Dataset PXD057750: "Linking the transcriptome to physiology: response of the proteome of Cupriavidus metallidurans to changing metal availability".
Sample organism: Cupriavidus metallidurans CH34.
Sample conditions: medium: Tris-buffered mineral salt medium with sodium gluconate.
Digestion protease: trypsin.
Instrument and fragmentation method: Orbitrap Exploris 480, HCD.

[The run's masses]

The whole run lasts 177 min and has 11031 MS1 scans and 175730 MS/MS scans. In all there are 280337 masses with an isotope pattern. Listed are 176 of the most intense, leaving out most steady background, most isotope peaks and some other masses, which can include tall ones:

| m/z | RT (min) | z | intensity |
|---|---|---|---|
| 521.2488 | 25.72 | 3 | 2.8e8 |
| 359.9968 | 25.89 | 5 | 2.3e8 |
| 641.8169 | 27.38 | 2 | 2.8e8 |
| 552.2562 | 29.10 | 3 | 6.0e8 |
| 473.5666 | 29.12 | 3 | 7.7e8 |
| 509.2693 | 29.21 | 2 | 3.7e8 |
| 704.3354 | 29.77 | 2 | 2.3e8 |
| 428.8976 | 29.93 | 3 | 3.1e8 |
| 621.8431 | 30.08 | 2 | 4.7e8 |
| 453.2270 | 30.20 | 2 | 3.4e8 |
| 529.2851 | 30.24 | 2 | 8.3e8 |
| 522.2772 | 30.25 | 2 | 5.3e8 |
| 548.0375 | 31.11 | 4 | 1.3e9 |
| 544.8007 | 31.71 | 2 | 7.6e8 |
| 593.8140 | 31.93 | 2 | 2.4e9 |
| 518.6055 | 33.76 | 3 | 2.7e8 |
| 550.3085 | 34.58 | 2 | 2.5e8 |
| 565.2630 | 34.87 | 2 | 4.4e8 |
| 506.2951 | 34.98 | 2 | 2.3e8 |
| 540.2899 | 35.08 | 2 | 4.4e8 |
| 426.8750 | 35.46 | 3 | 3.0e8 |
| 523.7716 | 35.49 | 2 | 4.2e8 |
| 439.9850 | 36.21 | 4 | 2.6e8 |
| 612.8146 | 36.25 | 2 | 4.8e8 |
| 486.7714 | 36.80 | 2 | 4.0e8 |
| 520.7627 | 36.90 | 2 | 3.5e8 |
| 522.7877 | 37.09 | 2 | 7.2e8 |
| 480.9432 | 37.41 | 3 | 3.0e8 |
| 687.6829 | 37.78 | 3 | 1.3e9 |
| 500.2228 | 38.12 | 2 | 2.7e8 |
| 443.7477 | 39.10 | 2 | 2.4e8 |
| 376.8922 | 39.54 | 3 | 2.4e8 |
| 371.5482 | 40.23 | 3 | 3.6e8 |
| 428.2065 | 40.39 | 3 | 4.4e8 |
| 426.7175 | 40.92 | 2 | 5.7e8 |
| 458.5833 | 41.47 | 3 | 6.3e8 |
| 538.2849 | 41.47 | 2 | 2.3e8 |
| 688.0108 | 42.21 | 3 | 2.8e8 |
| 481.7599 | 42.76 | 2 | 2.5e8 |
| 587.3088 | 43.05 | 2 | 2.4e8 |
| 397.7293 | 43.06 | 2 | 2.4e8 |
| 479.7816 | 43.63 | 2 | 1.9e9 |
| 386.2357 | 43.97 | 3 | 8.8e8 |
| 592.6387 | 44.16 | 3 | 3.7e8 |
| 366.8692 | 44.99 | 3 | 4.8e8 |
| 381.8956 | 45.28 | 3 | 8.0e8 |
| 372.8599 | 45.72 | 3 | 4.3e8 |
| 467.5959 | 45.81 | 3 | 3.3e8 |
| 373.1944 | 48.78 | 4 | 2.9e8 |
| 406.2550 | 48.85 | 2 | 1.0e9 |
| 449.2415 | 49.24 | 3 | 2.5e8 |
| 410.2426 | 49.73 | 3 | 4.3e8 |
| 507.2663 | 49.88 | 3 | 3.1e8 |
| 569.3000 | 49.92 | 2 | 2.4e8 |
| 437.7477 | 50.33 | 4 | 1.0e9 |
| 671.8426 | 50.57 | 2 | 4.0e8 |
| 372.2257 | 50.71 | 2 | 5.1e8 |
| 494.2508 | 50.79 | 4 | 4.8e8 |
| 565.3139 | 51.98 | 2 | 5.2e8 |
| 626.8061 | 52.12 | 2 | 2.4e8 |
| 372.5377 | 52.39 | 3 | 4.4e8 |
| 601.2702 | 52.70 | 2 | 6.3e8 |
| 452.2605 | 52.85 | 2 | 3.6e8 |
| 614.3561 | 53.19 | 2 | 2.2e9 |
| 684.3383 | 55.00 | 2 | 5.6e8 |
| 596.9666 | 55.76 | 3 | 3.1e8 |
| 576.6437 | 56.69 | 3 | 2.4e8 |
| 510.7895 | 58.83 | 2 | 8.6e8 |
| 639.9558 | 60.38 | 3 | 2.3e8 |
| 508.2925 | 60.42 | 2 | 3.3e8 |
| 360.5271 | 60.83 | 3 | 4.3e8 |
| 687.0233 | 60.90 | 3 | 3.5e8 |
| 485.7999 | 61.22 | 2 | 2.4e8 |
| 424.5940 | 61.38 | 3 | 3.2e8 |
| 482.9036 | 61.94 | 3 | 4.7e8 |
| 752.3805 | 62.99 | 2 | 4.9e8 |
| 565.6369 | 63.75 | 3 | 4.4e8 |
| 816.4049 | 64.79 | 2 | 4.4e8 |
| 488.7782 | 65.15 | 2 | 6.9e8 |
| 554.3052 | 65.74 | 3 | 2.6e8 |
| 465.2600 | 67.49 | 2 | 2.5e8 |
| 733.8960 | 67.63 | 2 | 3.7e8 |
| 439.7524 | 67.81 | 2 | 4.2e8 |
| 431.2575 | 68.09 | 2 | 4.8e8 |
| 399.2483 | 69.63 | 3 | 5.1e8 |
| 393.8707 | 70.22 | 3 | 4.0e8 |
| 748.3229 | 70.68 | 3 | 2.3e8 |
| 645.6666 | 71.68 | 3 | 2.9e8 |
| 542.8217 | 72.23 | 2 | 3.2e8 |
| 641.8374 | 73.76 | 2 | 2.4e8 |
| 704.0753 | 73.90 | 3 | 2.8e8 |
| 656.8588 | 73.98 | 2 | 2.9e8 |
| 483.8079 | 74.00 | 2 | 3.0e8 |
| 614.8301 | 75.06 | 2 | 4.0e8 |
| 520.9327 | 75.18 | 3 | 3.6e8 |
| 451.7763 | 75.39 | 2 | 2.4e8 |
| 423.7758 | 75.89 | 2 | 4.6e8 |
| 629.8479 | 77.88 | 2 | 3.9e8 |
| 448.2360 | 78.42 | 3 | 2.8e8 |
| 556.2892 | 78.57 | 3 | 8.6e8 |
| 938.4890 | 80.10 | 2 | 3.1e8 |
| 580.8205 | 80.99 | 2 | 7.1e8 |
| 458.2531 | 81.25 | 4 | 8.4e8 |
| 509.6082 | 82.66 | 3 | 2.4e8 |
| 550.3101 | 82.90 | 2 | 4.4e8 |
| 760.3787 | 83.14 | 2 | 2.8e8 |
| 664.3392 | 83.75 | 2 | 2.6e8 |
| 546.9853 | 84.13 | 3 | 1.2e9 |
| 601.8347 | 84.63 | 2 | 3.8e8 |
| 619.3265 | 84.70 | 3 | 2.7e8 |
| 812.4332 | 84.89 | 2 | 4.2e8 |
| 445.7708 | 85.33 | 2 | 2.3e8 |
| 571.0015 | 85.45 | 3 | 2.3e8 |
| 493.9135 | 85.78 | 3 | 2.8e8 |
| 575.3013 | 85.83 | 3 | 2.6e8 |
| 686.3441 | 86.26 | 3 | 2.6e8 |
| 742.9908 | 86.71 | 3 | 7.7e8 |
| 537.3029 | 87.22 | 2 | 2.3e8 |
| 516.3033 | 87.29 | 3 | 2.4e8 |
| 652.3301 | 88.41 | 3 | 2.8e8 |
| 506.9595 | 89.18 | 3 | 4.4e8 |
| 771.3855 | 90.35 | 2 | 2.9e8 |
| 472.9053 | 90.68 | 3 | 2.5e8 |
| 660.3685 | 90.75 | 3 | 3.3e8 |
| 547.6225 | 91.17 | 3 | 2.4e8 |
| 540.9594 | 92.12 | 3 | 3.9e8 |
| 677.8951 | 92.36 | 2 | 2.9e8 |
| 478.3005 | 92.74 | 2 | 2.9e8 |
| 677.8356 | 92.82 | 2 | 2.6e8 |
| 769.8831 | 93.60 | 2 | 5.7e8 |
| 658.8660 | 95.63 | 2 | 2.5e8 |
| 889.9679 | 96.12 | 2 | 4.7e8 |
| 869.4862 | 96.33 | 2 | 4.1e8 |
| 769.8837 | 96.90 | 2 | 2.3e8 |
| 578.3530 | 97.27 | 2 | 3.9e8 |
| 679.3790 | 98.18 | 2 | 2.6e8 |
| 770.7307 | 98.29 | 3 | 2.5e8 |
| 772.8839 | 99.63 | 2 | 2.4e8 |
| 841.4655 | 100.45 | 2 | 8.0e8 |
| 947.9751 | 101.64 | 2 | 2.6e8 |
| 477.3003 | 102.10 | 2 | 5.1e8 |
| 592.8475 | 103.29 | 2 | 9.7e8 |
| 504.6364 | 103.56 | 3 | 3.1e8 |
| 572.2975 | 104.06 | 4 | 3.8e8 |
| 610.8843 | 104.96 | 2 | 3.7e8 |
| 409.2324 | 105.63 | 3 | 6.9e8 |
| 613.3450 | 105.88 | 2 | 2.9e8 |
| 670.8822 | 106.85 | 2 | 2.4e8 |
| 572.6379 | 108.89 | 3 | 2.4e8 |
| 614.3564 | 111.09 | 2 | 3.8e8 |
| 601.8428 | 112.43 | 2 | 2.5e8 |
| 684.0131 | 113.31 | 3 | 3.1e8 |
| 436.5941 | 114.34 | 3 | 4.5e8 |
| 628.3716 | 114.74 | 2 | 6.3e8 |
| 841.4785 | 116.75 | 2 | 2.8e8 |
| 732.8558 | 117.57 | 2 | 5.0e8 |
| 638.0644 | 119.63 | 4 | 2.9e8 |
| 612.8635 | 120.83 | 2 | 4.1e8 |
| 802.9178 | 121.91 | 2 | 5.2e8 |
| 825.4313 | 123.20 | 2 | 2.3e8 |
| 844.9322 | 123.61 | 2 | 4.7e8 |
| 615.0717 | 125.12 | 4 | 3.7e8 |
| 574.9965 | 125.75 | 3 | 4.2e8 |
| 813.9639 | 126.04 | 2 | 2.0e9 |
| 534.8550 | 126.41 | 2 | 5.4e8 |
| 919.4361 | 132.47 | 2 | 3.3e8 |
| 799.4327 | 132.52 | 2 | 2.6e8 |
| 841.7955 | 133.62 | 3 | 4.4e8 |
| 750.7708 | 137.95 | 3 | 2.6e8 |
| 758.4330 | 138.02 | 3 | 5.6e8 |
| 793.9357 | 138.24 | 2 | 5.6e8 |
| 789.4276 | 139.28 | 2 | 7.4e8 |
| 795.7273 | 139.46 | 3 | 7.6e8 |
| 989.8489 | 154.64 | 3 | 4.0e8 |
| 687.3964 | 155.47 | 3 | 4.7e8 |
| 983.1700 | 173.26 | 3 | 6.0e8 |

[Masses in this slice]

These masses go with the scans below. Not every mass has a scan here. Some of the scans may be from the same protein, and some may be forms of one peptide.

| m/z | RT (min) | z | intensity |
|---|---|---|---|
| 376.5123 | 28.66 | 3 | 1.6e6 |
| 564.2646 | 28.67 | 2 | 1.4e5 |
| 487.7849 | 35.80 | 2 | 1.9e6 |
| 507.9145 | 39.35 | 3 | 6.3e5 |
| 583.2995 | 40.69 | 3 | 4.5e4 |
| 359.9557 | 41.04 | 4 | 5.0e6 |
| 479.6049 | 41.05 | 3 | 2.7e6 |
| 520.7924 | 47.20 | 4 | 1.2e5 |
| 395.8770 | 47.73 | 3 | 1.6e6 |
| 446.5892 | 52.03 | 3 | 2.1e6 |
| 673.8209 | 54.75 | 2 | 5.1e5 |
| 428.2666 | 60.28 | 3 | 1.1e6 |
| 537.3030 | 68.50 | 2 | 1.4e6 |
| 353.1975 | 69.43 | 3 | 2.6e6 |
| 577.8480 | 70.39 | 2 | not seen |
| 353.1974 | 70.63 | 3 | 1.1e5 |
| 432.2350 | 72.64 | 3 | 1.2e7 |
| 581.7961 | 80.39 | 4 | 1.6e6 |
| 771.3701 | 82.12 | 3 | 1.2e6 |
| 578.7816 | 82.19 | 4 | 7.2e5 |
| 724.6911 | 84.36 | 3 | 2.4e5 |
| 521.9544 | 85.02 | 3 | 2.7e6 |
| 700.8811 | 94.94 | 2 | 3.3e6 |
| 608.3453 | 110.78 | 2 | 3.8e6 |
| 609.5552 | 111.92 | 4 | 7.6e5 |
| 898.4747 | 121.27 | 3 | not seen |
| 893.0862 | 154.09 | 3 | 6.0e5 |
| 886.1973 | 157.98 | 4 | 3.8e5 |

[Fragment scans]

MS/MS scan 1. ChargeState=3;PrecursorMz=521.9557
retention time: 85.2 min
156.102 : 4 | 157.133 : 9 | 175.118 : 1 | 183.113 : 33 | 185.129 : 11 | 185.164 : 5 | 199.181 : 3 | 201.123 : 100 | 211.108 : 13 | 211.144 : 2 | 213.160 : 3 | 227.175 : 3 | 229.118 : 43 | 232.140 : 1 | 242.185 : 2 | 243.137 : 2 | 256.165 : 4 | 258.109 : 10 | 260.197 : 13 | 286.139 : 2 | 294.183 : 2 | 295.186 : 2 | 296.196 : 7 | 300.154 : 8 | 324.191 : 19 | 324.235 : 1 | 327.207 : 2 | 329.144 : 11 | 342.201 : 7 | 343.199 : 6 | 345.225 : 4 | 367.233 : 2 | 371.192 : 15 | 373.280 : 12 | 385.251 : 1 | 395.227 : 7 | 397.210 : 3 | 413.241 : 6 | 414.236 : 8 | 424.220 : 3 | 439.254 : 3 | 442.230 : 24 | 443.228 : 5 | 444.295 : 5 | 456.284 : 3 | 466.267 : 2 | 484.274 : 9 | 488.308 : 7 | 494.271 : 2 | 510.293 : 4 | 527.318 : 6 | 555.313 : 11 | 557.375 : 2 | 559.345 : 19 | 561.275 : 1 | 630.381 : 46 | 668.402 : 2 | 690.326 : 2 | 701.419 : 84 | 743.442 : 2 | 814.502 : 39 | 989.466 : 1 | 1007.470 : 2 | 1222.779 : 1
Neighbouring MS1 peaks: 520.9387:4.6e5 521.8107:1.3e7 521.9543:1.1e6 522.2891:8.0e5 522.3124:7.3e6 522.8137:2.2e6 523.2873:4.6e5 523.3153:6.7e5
Peak assignments:
175.118,y1
232.140,y2
258.109,b2
343.199,a3
345.225,y3
371.192,b3
444.295,y4
557.375,y5
561.275,b5-H2O
668.402,y6-H2O
690.326,b6-H2O
743.442,y7
989.466,b9-H2O
1007.470,b9
Plausible peptides:
1. EQLHAELGEIVIGR, 0.85
From: Ornithine cyclodeaminase (OCD) (ocd, Q1LPC4)
Likely interfering peptide: EVIAAADLLK (2+), giving b2 229.118, y2 260.197, b3 342.201, y3 373.280, b4 413.241, b5 484.274, y4 488.308, b6 555.313, y5 559.345, y6 630.381, y7 701.419, y8 814.502

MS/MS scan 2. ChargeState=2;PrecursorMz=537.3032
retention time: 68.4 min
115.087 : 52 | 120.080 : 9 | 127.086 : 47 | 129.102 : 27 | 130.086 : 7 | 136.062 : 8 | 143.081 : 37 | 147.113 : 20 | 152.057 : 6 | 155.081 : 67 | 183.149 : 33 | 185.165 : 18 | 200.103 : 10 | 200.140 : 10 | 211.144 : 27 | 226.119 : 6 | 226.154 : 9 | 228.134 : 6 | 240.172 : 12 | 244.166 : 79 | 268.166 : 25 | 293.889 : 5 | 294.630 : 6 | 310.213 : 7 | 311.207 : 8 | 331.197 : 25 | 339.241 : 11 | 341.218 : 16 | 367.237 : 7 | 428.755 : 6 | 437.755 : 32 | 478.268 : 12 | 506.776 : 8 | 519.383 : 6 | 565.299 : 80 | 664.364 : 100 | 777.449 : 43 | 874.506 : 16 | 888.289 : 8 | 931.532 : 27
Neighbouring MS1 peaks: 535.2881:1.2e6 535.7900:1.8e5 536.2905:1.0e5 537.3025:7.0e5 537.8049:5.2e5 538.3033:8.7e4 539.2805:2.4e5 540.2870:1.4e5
Peak assignments:
115.087,a2
120.080,F immonium
127.086,GP-CO internal
129.102,y1-H2O
130.086,y1-NH3
143.081,b2
147.113,y1
155.081,GP internal
183.149,PL-CO internal
200.103,b3
211.144,PL internal
226.119,AGP internal
226.154,y2-H2O
244.166,y2
268.166,GPL internal
310.213,PLV internal
331.197,y3
437.755,y8++
478.268,y4
565.299,y5
664.364,y6
777.449,y7
874.506,y8
931.532,y9
Plausible peptides:
1. AAGPLVSFSPK, 0.99
From: Deoxyguanosinetriphosphate triphosphohydrolase-like protein (dgt, Q1LI89)

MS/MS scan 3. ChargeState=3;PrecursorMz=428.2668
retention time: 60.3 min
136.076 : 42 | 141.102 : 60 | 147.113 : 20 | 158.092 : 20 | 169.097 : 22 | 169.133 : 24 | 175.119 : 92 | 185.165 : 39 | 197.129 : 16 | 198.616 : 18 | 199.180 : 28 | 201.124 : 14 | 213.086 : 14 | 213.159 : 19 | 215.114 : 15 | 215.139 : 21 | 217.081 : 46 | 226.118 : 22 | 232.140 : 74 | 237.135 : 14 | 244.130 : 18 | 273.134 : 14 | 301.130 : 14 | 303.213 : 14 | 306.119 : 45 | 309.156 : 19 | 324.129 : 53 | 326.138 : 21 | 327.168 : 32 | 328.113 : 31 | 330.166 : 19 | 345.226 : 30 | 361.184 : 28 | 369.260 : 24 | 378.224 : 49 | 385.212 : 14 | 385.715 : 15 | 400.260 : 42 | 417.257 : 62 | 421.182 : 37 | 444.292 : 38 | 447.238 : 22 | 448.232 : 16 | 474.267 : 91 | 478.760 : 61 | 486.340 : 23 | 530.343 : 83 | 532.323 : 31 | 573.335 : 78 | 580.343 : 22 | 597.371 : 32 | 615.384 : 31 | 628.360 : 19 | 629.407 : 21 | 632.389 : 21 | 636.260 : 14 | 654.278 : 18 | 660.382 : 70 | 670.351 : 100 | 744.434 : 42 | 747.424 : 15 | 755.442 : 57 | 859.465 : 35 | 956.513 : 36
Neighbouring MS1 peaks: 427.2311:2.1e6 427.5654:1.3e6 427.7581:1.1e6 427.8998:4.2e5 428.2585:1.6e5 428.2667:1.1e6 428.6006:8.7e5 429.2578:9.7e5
Peak assignments:
158.092,y1-NH3
169.133,b3-H2O++
175.119,y1
215.114,y2-NH3
232.140,y2
361.184,y3
474.267,y4
573.335,y5
580.343,b5-NH3
597.371,b5
Plausible peptides:
1. KIINQLVLEGR, 0.99
From: Ornithine cyclodeaminase (OCD) (ocd, Q1LPC4)

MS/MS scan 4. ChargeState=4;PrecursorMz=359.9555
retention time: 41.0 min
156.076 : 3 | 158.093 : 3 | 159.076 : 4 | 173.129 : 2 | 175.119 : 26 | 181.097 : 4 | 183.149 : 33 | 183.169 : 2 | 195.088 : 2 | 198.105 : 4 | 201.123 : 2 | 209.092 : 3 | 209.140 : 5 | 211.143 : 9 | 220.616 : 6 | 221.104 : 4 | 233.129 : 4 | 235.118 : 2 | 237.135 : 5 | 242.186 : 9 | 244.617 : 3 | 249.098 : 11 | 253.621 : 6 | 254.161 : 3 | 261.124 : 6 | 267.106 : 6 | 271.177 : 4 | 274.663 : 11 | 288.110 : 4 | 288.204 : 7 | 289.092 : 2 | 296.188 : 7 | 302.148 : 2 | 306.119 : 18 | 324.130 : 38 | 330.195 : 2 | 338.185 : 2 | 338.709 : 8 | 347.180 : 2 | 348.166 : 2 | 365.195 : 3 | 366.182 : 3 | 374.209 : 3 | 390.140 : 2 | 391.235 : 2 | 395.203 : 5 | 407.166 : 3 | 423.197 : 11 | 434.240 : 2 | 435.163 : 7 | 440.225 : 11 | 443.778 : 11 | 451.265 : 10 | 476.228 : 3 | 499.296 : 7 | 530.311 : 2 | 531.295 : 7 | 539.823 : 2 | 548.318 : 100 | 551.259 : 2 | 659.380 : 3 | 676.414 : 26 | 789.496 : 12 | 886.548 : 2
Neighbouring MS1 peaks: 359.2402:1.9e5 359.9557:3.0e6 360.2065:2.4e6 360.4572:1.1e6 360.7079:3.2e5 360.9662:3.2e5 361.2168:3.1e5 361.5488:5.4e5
Peak assignments:
158.093,y1-NH3
159.076,a2
175.119,y1
183.149,PL-CO internal
209.140,HV-CO internal
211.143,PL internal
233.129,PY-CO internal
237.135,HV internal
242.186,LK internal
249.098,EH-H2O internal
261.124,PY internal
267.106,EH internal
271.177,y2-NH3
274.663,y4++
288.204,y2
296.188,y7+++
306.119,b3-H2O
324.130,b3
330.195,y5-NH3++
338.709,y5++
365.195,HVQ internal
374.209,PYL internal
395.203,a4
423.197,b4
434.240,y3-NH3
443.778,y7++
451.265,y3
499.296,y8-NH3++
530.311,y4-H2O
531.295,y4-NH3
548.318,y4
551.259,b5
659.380,y5-NH3
676.414,y5
789.496,y6
886.548,y7
Plausible peptides:
1. GEHVQPLKPYLR, 0.99
From: Ornithine cyclodeaminase (OCD) (ocd, Q1LPC4)

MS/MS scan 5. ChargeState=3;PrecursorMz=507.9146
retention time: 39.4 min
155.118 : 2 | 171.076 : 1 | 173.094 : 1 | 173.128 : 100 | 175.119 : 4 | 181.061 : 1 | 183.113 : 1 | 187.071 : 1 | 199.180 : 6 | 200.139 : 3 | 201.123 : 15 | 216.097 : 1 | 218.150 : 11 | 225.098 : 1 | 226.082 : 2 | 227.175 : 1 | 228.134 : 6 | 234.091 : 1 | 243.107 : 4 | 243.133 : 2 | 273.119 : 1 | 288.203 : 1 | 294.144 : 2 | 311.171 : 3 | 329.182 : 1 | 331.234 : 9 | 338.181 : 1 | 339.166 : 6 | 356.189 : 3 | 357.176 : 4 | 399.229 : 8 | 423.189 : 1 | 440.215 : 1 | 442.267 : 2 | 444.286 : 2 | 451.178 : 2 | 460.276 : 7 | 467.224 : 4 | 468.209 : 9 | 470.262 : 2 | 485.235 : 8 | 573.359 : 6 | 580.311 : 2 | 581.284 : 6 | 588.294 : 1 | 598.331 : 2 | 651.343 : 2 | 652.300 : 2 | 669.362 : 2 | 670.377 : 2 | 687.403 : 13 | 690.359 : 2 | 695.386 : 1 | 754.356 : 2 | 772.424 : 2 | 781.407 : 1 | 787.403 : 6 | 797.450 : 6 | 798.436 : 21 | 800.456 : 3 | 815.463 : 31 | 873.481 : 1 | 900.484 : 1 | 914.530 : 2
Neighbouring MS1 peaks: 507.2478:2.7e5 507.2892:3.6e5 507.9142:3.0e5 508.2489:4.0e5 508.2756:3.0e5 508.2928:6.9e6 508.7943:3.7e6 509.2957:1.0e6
Peak assignments:
175.119,y1
199.180,a2
227.175,b2
339.166,y6-NH3++
399.229,b4
467.224,y8-H2O++
581.284,y5
588.294,b11++
Plausible peptides:
1. IIGDDGQELPHDGR, 0.35
From: Medium-chain-fatty-acid-CoA ligase (Medium-chain acyl-CoA synthetase) (alkK, Q1LC28), if the peptide is right

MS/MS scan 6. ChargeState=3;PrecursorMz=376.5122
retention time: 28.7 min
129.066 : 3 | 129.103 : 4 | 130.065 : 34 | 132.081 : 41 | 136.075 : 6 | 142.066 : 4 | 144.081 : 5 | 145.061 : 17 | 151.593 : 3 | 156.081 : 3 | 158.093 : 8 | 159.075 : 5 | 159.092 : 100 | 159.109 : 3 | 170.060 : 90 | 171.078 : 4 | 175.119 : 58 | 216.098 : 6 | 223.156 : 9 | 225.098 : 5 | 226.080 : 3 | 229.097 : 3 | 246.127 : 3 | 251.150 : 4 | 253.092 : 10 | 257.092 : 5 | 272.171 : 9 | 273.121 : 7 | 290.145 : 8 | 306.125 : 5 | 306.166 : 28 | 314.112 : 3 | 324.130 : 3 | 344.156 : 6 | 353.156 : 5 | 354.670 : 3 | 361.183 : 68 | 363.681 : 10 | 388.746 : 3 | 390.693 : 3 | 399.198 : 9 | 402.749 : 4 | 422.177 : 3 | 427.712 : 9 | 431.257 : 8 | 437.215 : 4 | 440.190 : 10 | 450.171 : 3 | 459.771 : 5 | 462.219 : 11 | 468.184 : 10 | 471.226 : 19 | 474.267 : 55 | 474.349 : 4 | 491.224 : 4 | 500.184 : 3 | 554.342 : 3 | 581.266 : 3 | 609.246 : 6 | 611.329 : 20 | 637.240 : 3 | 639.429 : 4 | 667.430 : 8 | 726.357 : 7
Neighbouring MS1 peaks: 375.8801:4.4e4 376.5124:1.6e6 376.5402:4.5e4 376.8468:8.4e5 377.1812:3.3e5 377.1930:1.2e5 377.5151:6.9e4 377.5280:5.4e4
Peak assignments:
129.066,GA internal
145.061,SG internal
158.093,y1-NH3
159.092,W immonium
175.119,y1
216.098,SGA internal
223.156,HI-CO internal
225.098,DH-CO internal
246.127,a2
251.150,HI internal
253.092,DH internal
273.121,y2-NH3
290.145,y2
306.166,y5++
324.130,ADH internal
344.156,y3-NH3
354.670,y6-H2O++
361.183,y3
363.681,y6++
399.198,y7++
427.712,y8++
437.215,ADHI internal
462.219,y9-H2O++
471.226,y9++
474.267,y4
611.329,y5
726.357,y6
Plausible peptides:
1. WSGADHIADR, 0.99
From: Ornithine cyclodeaminase (OCD) (ocd, Q1LPC4)

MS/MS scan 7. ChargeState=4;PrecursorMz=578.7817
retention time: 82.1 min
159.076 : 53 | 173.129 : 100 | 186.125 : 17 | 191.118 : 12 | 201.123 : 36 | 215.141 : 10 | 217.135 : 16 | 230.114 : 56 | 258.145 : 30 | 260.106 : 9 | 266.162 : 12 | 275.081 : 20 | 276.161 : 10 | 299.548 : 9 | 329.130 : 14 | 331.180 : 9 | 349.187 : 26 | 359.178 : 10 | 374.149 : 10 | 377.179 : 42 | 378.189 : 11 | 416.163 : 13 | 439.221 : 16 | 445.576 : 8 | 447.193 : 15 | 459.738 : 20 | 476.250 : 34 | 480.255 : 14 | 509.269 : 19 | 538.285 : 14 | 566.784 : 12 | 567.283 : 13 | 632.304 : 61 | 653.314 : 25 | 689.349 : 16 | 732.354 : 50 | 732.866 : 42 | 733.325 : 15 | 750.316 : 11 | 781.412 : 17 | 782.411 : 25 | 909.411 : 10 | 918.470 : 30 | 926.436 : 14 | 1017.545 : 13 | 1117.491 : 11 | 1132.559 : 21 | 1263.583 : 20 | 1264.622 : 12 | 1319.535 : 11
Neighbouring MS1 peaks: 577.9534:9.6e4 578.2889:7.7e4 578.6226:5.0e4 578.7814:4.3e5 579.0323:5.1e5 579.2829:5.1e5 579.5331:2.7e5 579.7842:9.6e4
Peak assignments:
159.076,b2
173.129,SI-CO internal
201.123,SI internal
230.114,b3
258.145,y2-H2O
260.106,VC[Carbamidomethyl] internal
266.162,HK internal
275.081,C[Carbamidomethyl]N internal
276.161,y2
349.187,a4
359.178,b4-H2O
374.149,VC[Carbamidomethyl]N internal
377.179,b4
378.189,y9+++
439.221,y3
447.193,SIMD internal
459.738,y7++
476.250,b5
480.255,DVHK internal
509.269,y8++
538.285,y4
566.784,y9++
567.283,y9++ M+1
632.304,y10++
653.314,y5
732.354,y12++
750.316,b7
781.412,y6
918.470,y7
1017.545,y8
1132.559,y9
1263.583,y10
Plausible peptides:
1. TGAFVC[Carbamidomethyl]NVSIMDVHKDVYEK, 0.99
From: Ornithine cyclodeaminase (OCD) (ocd, Q1LPC4)

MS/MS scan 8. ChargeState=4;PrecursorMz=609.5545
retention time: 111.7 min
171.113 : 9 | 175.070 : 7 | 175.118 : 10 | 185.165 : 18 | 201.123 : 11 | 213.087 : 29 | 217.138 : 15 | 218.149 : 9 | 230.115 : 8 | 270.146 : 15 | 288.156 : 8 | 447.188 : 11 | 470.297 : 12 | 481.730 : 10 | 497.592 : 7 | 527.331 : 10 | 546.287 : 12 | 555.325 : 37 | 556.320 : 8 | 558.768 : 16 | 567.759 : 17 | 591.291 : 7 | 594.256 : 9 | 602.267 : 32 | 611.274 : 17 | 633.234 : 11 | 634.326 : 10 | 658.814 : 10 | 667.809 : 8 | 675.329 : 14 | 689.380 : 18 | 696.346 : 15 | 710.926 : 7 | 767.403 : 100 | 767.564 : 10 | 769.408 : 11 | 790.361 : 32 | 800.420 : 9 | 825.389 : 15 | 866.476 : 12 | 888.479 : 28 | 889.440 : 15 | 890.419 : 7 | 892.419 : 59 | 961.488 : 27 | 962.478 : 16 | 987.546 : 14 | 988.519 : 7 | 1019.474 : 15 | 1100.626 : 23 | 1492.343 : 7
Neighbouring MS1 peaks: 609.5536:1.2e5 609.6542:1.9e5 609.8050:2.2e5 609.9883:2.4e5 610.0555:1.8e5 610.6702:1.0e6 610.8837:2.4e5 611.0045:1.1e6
Peak assignments:
175.118,y1
447.188,b8++
546.287,y4
567.759,b10++
602.267,b11-H2O++
611.274,b11++
658.814,b12-H2O++
667.809,b12++
675.329,y5
790.361,y6
888.479,y15-H2O++
889.440,y7
Plausible peptides:
1. NHGGFEHNLQSLLVVDELEER, 0.90
From: Deoxyguanosinetriphosphate triphosphohydrolase-like protein (dgt, Q1LI89)

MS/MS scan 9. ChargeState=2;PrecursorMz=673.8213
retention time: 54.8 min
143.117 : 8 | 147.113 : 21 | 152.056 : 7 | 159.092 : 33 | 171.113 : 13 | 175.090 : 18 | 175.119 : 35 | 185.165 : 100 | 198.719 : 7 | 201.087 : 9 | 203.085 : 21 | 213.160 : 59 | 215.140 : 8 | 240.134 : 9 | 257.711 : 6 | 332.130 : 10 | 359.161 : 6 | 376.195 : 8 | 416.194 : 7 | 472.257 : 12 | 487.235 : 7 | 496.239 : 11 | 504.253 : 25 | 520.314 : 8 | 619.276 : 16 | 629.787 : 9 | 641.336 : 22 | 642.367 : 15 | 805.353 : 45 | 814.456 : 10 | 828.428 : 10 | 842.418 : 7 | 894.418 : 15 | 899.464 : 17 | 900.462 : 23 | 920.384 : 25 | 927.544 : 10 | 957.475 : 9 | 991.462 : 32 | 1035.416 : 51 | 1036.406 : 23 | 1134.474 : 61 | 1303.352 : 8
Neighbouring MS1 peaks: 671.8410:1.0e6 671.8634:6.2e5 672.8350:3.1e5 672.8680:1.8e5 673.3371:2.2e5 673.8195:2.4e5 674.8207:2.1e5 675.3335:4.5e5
Peak assignments:
159.092,W immonium
175.119,y1
185.165,a2
213.160,b2
359.161,y3-NH3
376.195,y3
487.235,y4-NH3
504.253,y4
619.276,y5
805.353,y6
920.384,y7
1035.416,y8
1134.474,y9
Plausible peptides:
1. VIVDDWDQSNR, 0.99
From: Ornithine cyclodeaminase (OCD) (ocd, Q1LPC4)

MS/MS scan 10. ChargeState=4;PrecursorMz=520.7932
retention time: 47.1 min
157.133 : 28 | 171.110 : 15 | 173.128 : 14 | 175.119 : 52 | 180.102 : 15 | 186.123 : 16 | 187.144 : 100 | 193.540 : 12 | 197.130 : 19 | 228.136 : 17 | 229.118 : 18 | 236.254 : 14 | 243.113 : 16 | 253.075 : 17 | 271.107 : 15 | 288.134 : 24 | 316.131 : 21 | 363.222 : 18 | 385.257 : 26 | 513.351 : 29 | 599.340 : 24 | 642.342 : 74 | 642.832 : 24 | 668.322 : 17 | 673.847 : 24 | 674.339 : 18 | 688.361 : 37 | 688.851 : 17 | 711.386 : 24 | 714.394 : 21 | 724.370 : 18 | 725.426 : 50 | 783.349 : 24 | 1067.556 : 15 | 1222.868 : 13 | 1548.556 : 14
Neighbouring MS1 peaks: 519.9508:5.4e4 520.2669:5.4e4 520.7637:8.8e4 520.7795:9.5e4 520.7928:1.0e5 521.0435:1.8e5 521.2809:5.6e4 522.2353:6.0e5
Peak assignments: no ion series assigned
Plausible peptides: unassigned

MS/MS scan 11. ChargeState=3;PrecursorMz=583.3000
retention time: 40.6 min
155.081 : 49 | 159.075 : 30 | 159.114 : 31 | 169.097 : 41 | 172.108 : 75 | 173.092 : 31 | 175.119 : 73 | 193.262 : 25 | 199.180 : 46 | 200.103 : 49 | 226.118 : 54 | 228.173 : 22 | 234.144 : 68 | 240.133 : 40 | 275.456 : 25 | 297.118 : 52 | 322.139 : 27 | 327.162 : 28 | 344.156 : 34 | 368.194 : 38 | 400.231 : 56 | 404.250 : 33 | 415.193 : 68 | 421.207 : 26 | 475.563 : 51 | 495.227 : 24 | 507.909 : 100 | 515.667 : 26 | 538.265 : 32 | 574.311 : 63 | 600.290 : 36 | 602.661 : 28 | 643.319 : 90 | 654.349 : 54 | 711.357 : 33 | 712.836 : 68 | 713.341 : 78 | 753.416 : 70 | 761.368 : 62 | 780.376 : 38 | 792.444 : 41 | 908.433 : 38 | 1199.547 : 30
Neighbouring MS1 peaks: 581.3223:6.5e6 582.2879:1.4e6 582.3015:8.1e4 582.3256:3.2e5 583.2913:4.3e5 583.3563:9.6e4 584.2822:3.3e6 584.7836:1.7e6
Peak assignments:
175.119,y1
199.180,a2
400.231,y3
475.563,y13+++
507.909,y14+++
600.290,y11++
643.319,y6
712.836,y13++
713.341,y13++ M+1
761.368,y14++
780.376,y7
908.433,y9
1199.547,y11
Plausible peptides:
1. LLPPQYQAGHGADQPR, 0.99
From: Deoxyguanosinetriphosphate triphosphohydrolase-like protein (dgt, Q1LI89)

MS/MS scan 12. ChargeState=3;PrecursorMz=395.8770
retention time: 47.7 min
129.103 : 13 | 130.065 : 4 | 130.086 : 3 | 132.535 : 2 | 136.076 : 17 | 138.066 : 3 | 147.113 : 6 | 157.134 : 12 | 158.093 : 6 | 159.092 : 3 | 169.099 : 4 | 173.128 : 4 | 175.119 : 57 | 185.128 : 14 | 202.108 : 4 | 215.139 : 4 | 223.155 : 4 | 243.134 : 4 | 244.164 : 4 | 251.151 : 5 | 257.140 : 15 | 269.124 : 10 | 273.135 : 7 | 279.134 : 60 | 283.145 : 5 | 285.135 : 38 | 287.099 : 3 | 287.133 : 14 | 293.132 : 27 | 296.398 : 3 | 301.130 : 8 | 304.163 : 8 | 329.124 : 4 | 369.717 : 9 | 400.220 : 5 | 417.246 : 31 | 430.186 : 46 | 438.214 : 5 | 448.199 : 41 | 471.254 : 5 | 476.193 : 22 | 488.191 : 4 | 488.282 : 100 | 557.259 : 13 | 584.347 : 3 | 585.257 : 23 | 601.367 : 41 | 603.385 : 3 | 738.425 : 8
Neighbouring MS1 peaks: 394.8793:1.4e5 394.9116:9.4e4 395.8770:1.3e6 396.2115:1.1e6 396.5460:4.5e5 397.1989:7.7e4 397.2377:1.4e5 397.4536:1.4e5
Peak assignments:
136.076,Y immonium
157.134,LA-CO internal
158.093,y1-NH3
175.119,y1
185.128,LA internal
215.139,LE-CO internal
223.155,HL-CO internal
243.134,LE internal
251.151,HL internal
257.140,a2
273.135,YH-CO internal
285.135,b2
287.133,y2-NH3
293.132,b4++
301.130,YH internal
304.163,y2
369.717,y6++
400.220,y3-NH3
417.246,y3
430.186,b3-H2O
448.199,b3
471.254,y4-NH3
488.282,y4
557.259,a4
585.257,b4
601.367,y5
738.425,y6
Plausible peptides:
1. HFYHLALER, 0.99
From: Ornithine cyclodeaminase (OCD) (ocd, Q1LPC4)

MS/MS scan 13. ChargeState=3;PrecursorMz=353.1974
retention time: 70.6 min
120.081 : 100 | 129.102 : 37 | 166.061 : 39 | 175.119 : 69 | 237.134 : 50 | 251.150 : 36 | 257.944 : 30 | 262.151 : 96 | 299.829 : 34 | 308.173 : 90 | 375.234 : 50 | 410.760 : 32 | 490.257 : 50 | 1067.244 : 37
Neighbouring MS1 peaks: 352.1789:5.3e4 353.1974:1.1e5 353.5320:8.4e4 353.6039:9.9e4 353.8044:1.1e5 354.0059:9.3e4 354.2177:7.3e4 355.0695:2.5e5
Peak assignments:
120.081,F immonium
175.119,y1
237.134,VH internal
251.150,HL internal
262.151,y2
308.173,b3
375.234,y3
490.257,y4
Plausible peptides:
1. AVHLFDLSR, 0.99
From: Ornithine cyclodeaminase (OCD) (ocd, Q1LPC4)

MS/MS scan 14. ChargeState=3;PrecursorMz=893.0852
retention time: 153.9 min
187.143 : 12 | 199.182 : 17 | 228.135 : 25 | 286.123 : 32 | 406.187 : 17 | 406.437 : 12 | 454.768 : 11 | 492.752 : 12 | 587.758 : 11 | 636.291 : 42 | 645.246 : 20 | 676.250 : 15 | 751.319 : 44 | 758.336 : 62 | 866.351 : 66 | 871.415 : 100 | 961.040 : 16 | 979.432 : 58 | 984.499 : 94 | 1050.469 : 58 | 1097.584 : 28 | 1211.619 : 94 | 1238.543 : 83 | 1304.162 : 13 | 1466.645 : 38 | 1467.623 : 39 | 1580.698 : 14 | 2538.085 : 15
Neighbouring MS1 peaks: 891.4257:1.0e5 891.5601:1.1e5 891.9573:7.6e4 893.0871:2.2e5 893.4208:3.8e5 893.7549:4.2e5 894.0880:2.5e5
Peak assignments:
228.135,LN internal
286.123,PMG internal
406.187,y3
492.752,b8++
636.291,y5
645.246,b5
751.319,y6
758.336,b6
866.351,y7
871.415,b7
979.432,y8
984.499,b8
1050.469,y9
1097.584,b9
1211.619,b10
1238.543,y11
1466.645,y13
Plausible peptides:
1. ERDDEIILLNPMGMALDDMVC[Carbamidomethyl]AR, 0.99
From: Ornithine cyclodeaminase (OCD) (ocd, Q1LPC4)

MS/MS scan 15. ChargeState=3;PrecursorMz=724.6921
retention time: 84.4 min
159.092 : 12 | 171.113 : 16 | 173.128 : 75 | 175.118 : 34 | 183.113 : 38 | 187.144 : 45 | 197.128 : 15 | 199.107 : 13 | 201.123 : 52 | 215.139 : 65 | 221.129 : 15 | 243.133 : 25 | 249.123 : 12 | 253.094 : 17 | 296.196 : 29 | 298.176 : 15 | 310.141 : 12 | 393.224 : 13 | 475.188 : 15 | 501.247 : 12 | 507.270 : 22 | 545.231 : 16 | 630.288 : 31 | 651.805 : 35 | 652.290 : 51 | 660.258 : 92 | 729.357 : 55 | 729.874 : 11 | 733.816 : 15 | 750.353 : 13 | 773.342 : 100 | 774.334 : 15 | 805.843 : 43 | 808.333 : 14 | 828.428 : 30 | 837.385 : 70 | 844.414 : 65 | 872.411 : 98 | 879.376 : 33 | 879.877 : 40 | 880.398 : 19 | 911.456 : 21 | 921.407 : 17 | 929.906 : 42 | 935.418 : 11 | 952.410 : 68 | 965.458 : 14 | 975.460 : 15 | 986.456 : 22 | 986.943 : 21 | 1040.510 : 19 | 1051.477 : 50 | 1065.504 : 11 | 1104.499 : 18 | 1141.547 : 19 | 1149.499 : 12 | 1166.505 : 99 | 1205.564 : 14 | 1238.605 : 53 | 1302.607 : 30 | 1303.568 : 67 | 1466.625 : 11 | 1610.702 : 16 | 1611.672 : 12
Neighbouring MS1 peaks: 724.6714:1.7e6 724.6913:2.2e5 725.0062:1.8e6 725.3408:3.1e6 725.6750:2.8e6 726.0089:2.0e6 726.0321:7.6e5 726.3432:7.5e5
Peak assignments: no ion series assigned
Plausible peptides: none found

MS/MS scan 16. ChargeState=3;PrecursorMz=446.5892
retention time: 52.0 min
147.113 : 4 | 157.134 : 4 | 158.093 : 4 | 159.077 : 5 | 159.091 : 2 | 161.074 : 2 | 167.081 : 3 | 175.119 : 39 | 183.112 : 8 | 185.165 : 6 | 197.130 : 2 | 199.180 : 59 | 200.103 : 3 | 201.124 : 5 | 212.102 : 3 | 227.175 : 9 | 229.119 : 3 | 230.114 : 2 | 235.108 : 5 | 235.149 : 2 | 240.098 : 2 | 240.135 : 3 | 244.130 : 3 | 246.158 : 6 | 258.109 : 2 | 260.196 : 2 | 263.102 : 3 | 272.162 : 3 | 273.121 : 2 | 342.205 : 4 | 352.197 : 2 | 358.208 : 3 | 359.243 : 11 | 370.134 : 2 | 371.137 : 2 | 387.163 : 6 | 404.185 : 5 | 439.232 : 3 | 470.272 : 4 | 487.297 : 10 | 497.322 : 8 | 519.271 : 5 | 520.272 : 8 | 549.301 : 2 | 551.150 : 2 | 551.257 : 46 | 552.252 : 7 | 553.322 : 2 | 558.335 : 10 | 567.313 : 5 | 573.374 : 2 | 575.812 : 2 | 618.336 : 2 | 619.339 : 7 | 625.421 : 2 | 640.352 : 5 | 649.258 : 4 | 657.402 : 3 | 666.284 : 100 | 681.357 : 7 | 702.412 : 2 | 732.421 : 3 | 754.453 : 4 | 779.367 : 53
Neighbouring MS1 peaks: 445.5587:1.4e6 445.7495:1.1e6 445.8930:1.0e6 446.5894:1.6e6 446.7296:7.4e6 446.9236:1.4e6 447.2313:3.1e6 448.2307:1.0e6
Peak assignments:
158.093,y1-NH3
175.119,y1
197.130,b2-H2O
246.158,y2
352.197,b3
359.243,y3
439.232,b4
470.272,y4-NH3
487.297,y4
558.335,y5
657.402,y6
681.357,b6
Plausible peptides:
1. LTHSLEVAQIAR, 0.99
From: Deoxyguanosinetriphosphate triphosphohydrolase-like protein (dgt, Q1LI89)
Likely interfering peptide: ILDFNDR (2+), giving b2 227.175, b3 342.205, y3 404.185, y4 551.257, y5 666.284, y6 779.367

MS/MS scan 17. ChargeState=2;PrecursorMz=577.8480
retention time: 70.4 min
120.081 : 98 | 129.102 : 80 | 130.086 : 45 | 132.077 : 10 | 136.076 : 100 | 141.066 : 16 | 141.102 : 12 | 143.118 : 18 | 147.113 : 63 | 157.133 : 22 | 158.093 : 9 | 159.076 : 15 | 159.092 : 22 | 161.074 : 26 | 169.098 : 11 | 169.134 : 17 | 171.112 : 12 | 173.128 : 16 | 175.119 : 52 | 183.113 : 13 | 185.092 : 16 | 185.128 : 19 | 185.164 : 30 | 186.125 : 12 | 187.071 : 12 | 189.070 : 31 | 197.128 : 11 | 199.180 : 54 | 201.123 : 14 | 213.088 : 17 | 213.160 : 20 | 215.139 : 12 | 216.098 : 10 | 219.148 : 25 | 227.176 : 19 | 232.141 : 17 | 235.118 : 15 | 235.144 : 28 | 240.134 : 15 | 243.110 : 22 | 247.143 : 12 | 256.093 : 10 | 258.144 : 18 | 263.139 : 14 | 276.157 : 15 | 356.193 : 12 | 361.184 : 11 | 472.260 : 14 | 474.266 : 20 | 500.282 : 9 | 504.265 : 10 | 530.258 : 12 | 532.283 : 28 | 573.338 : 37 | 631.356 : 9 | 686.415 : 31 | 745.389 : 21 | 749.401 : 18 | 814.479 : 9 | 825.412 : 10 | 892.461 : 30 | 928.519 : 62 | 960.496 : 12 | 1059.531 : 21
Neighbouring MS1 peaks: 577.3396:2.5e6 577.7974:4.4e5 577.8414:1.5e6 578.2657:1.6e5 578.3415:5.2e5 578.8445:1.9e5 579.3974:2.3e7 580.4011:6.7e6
Against scan 3, the neutral mass is about 128.10 Da lighter. Recurring here: scan 3's y1, y2, y3, y4 and y5.
Peak assignments:
158.093,y1-NH3
175.119,y1
199.180,a2
227.176,b2
232.141,y2
356.193,INQ internal
361.184,y3
474.266,y4
573.338,y5
686.415,y6
814.479,y7
928.519,y8
Plausible peptides:
1. IINQLVLEGR, 0.99
From: Ornithine cyclodeaminase (OCD) (ocd, Q1LPC4)

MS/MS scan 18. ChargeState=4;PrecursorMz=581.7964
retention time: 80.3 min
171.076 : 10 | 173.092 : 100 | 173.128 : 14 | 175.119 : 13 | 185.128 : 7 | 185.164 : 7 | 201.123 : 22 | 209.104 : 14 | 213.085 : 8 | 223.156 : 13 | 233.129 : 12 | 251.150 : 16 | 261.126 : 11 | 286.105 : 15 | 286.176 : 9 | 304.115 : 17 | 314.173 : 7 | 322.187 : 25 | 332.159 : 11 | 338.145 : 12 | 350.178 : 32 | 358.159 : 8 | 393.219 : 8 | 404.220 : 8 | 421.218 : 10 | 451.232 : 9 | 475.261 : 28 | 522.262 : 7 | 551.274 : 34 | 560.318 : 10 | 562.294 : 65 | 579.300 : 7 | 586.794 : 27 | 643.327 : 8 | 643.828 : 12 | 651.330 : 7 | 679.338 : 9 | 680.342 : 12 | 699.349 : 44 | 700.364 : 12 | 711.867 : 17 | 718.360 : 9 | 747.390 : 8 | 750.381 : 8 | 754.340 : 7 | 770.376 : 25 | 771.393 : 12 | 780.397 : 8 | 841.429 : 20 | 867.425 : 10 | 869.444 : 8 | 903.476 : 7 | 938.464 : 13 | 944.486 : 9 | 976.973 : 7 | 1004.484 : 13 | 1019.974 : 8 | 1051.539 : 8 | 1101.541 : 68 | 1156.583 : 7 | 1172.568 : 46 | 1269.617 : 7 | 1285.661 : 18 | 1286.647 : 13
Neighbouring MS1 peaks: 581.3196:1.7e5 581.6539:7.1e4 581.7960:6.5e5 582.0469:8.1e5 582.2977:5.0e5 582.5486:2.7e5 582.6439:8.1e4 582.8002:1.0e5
Peak assignments:
173.092,b2
173.128,LS-CO internal
175.119,y1
185.128,AL internal
201.123,LS internal
209.104,AH internal
223.156,HL-CO internal
251.150,HL internal
286.105,STD-H2O internal
286.176,b3
304.115,STD internal
314.173,LEA internal
322.187,AHL internal
332.159,APY internal
338.145,EAH internal
350.178,y6++
358.159,DLE internal
404.220,y3
421.218,y8++
451.232,LEAH internal
475.261,y4
551.274,y10++
562.294,y5
579.300,y16+++
586.794,y11++
643.327,y12++
643.828,y12++ M+1
651.330,y18+++
680.342,y19+++
699.349,y6
711.867,y13++
747.390,y14++
770.376,y7
841.429,y8
1004.484,y9
1101.541,y10
1172.568,y11
1285.661,y12
Plausible peptides:
1. TALSTDLEAHLAPYAAHSAQTR, 0.99
From: Deoxyguanosinetriphosphate triphosphohydrolase-like protein (dgt, Q1LI89)

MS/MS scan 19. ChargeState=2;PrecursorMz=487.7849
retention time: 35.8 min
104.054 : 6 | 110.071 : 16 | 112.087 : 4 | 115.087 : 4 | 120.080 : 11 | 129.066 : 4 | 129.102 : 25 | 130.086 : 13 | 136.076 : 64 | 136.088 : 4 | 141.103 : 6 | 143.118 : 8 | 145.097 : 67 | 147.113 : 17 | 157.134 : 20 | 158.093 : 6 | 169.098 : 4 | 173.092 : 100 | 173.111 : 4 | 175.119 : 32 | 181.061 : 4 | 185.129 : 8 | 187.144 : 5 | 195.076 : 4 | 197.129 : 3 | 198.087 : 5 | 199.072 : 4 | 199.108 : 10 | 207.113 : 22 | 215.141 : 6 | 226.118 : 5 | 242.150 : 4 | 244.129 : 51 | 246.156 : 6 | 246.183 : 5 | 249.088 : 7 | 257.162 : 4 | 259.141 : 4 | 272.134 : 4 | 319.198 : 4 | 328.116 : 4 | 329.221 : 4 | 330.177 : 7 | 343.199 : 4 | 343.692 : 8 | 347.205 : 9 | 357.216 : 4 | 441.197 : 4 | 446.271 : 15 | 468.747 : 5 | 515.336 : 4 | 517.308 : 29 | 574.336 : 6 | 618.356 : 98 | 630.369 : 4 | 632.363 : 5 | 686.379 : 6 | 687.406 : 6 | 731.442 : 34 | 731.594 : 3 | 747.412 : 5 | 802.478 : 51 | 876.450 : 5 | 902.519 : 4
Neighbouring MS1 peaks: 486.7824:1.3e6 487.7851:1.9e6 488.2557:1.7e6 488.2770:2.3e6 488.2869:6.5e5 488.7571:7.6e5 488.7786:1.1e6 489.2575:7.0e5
Peak assignments:
112.087,R-NH3 immonium
145.097,a2
157.134,AI-CO internal
158.093,y1-NH3
173.092,b2
175.119,y1
185.129,AI internal
187.144,IT-CO internal
197.129,IT-H2O internal
215.141,IT internal
226.118,b3-H2O
242.150,AVA internal
244.129,b3
259.141,y2-NH3
329.221,a4
330.177,y3-NH3
343.199,TAVA internal
347.205,y3
357.216,b4
446.271,y4
517.308,y5
618.356,y6
731.442,y7
802.478,y8
Plausible peptides:
1. TAAITAVATR, 0.99
From: Ornithine cyclodeaminase (OCD) (ocd, Q1LPC4)

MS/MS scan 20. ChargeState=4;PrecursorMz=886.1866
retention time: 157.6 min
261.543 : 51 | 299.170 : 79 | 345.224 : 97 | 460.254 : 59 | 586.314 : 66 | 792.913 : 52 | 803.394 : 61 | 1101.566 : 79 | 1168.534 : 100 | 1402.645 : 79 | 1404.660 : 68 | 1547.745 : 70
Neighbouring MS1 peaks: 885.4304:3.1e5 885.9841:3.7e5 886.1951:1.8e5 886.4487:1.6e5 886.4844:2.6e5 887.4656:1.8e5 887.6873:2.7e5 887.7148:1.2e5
Peak assignments:
345.224,y3
460.254,y4
803.394,y7
1101.566,b10
1168.534,y10
1402.645,y12
Plausible peptides:
1. FLQGTQPSLEAQLANLADEIAYNNHDIDDGLR, 0.60
From: Deoxyguanosinetriphosphate triphosphohydrolase-like protein (dgt, Q1LI89), if the peptide is right

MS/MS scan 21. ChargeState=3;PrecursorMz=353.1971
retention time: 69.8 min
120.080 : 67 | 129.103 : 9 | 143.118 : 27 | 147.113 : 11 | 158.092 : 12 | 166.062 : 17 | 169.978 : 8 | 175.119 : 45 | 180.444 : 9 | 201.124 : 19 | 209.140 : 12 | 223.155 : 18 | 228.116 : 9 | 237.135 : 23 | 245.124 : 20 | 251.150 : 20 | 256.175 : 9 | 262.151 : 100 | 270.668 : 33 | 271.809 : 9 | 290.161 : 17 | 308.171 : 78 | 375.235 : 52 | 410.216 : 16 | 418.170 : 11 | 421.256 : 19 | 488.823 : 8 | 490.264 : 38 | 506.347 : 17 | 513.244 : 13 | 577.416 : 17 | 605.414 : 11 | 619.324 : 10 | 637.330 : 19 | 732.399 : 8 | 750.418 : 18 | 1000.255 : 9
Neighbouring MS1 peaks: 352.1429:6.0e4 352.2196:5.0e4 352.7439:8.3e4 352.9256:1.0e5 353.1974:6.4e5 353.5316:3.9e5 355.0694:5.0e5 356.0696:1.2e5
Same precursor as scan 13. Recurring here: scan 13's b3, y1, y2, y3 and y4.
Peak assignments:
120.080,F immonium
143.118,a2
158.092,y1-NH3
175.119,y1
201.124,LS internal
209.140,VH-CO internal
223.155,HL-CO internal
237.135,VH internal
245.124,y2-NH3
251.150,HL internal
262.151,y2
290.161,b3-H2O
308.171,b3
375.235,y3
421.256,b4
490.264,y4
513.244,HLFD internal
619.324,y5-H2O
637.330,y5
732.399,y6-H2O
750.418,y6
Plausible peptides:
1. AVHLFDLSR, 0.99
From: Ornithine cyclodeaminase (OCD) (ocd, Q1LPC4)

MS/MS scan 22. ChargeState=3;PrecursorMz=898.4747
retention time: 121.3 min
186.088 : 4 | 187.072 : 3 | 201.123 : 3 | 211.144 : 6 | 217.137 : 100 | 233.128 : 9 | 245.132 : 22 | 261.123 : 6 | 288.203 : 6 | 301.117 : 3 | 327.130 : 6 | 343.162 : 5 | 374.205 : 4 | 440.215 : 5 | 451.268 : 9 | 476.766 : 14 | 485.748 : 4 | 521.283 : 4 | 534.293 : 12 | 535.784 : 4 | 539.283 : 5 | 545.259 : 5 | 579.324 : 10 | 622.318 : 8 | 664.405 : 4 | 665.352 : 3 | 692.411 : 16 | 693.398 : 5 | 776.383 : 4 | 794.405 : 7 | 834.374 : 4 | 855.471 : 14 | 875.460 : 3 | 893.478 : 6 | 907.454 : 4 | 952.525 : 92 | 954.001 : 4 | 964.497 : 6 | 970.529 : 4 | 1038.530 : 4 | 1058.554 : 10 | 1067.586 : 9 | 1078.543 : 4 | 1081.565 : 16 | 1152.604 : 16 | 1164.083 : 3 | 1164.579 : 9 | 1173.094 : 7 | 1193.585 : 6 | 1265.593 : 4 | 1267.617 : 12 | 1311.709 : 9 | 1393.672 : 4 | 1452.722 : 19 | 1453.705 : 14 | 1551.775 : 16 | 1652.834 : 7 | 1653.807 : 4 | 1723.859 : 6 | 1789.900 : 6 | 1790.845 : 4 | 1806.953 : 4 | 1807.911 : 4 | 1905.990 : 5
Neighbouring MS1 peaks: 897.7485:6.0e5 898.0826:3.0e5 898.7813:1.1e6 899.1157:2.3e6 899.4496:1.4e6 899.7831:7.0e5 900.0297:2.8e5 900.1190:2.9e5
Peak assignments: no ion series assigned
Plausible peptides: unknown

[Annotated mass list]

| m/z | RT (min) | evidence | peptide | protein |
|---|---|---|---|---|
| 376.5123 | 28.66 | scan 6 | WSGADHIADR | ocd |
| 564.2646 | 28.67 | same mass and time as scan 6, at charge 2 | WSGADHIADR | ocd |
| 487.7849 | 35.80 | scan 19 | TAAITAVATR | ocd |
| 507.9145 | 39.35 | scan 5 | IIGDDGQELPHDGR (only a guess) | alkK, if the peptide is right |
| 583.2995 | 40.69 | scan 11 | LLPPQYQAGHGADQPR | dgt |
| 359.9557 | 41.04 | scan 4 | GEHVQPLKPYLR | ocd |
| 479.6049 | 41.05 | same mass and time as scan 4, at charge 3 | GEHVQPLKPYLR | ocd |
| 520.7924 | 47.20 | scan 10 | unassigned | - |
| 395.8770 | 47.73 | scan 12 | HFYHLALER | ocd |
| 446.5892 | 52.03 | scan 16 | LTHSLEVAQIAR | dgt |
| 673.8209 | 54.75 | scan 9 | VIVDDWDQSNR | ocd |
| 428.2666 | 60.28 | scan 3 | KIINQLVLEGR | ocd |
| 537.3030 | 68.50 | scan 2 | AAGPLVSFSPK | dgt |
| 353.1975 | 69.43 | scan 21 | AVHLFDLSR | ocd |
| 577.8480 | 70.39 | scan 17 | IINQLVLEGR | ocd |
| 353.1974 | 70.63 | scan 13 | AVHLFDLSR | ocd |
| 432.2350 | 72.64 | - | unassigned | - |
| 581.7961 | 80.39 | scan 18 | TALSTDLEAHLAPYAAHSAQTR | dgt |
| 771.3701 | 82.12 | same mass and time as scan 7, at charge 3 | TGAFVC[Carbamidomethyl]NVSIMDVHKDVYEK | ocd |
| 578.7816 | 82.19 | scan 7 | TGAFVC[Carbamidomethyl]NVSIMDVHKDVYEK | ocd |
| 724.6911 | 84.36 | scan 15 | unassigned | - |
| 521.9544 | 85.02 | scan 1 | EQLHAELGEIVIGR | ocd |
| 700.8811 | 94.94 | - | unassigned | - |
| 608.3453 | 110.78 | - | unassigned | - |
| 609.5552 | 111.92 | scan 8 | NHGGFEHNLQSLLVVDELEER | dgt |
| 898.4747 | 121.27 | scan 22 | unassigned | - |
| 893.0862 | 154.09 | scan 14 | ERDDEIILLNPMGMALDDMVC[Carbamidomethyl]AR | ocd |
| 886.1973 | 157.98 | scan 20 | FLQGTQPSLEAQLANLADEIAYNNHDIDDGLR (uncertain) | dgt, if the peptide is right |

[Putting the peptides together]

- Scans 1, 3, 4, 6, 7, 9, 12, 13, 14, 17, 19 and 21: 11 peptides of Ornithine cyclodeaminase (OCD) (ocd, Q1LPC4). These scans cover residues 58-79, 142-151, 186-194, 247-266, 270-280, 283-293, 297-310 and 315-346 of its 355 residues.
- Scans 2, 8, 11, 16 and 18: 5 peptides of Deoxyguanosinetriphosphate triphosphohydrolase-like protein (dgt, Q1LI89). These scans cover residues 2-23, 73-84, 125-145, 283-293 and 339-354 of its 382 residues. Scan 20 may belong here too.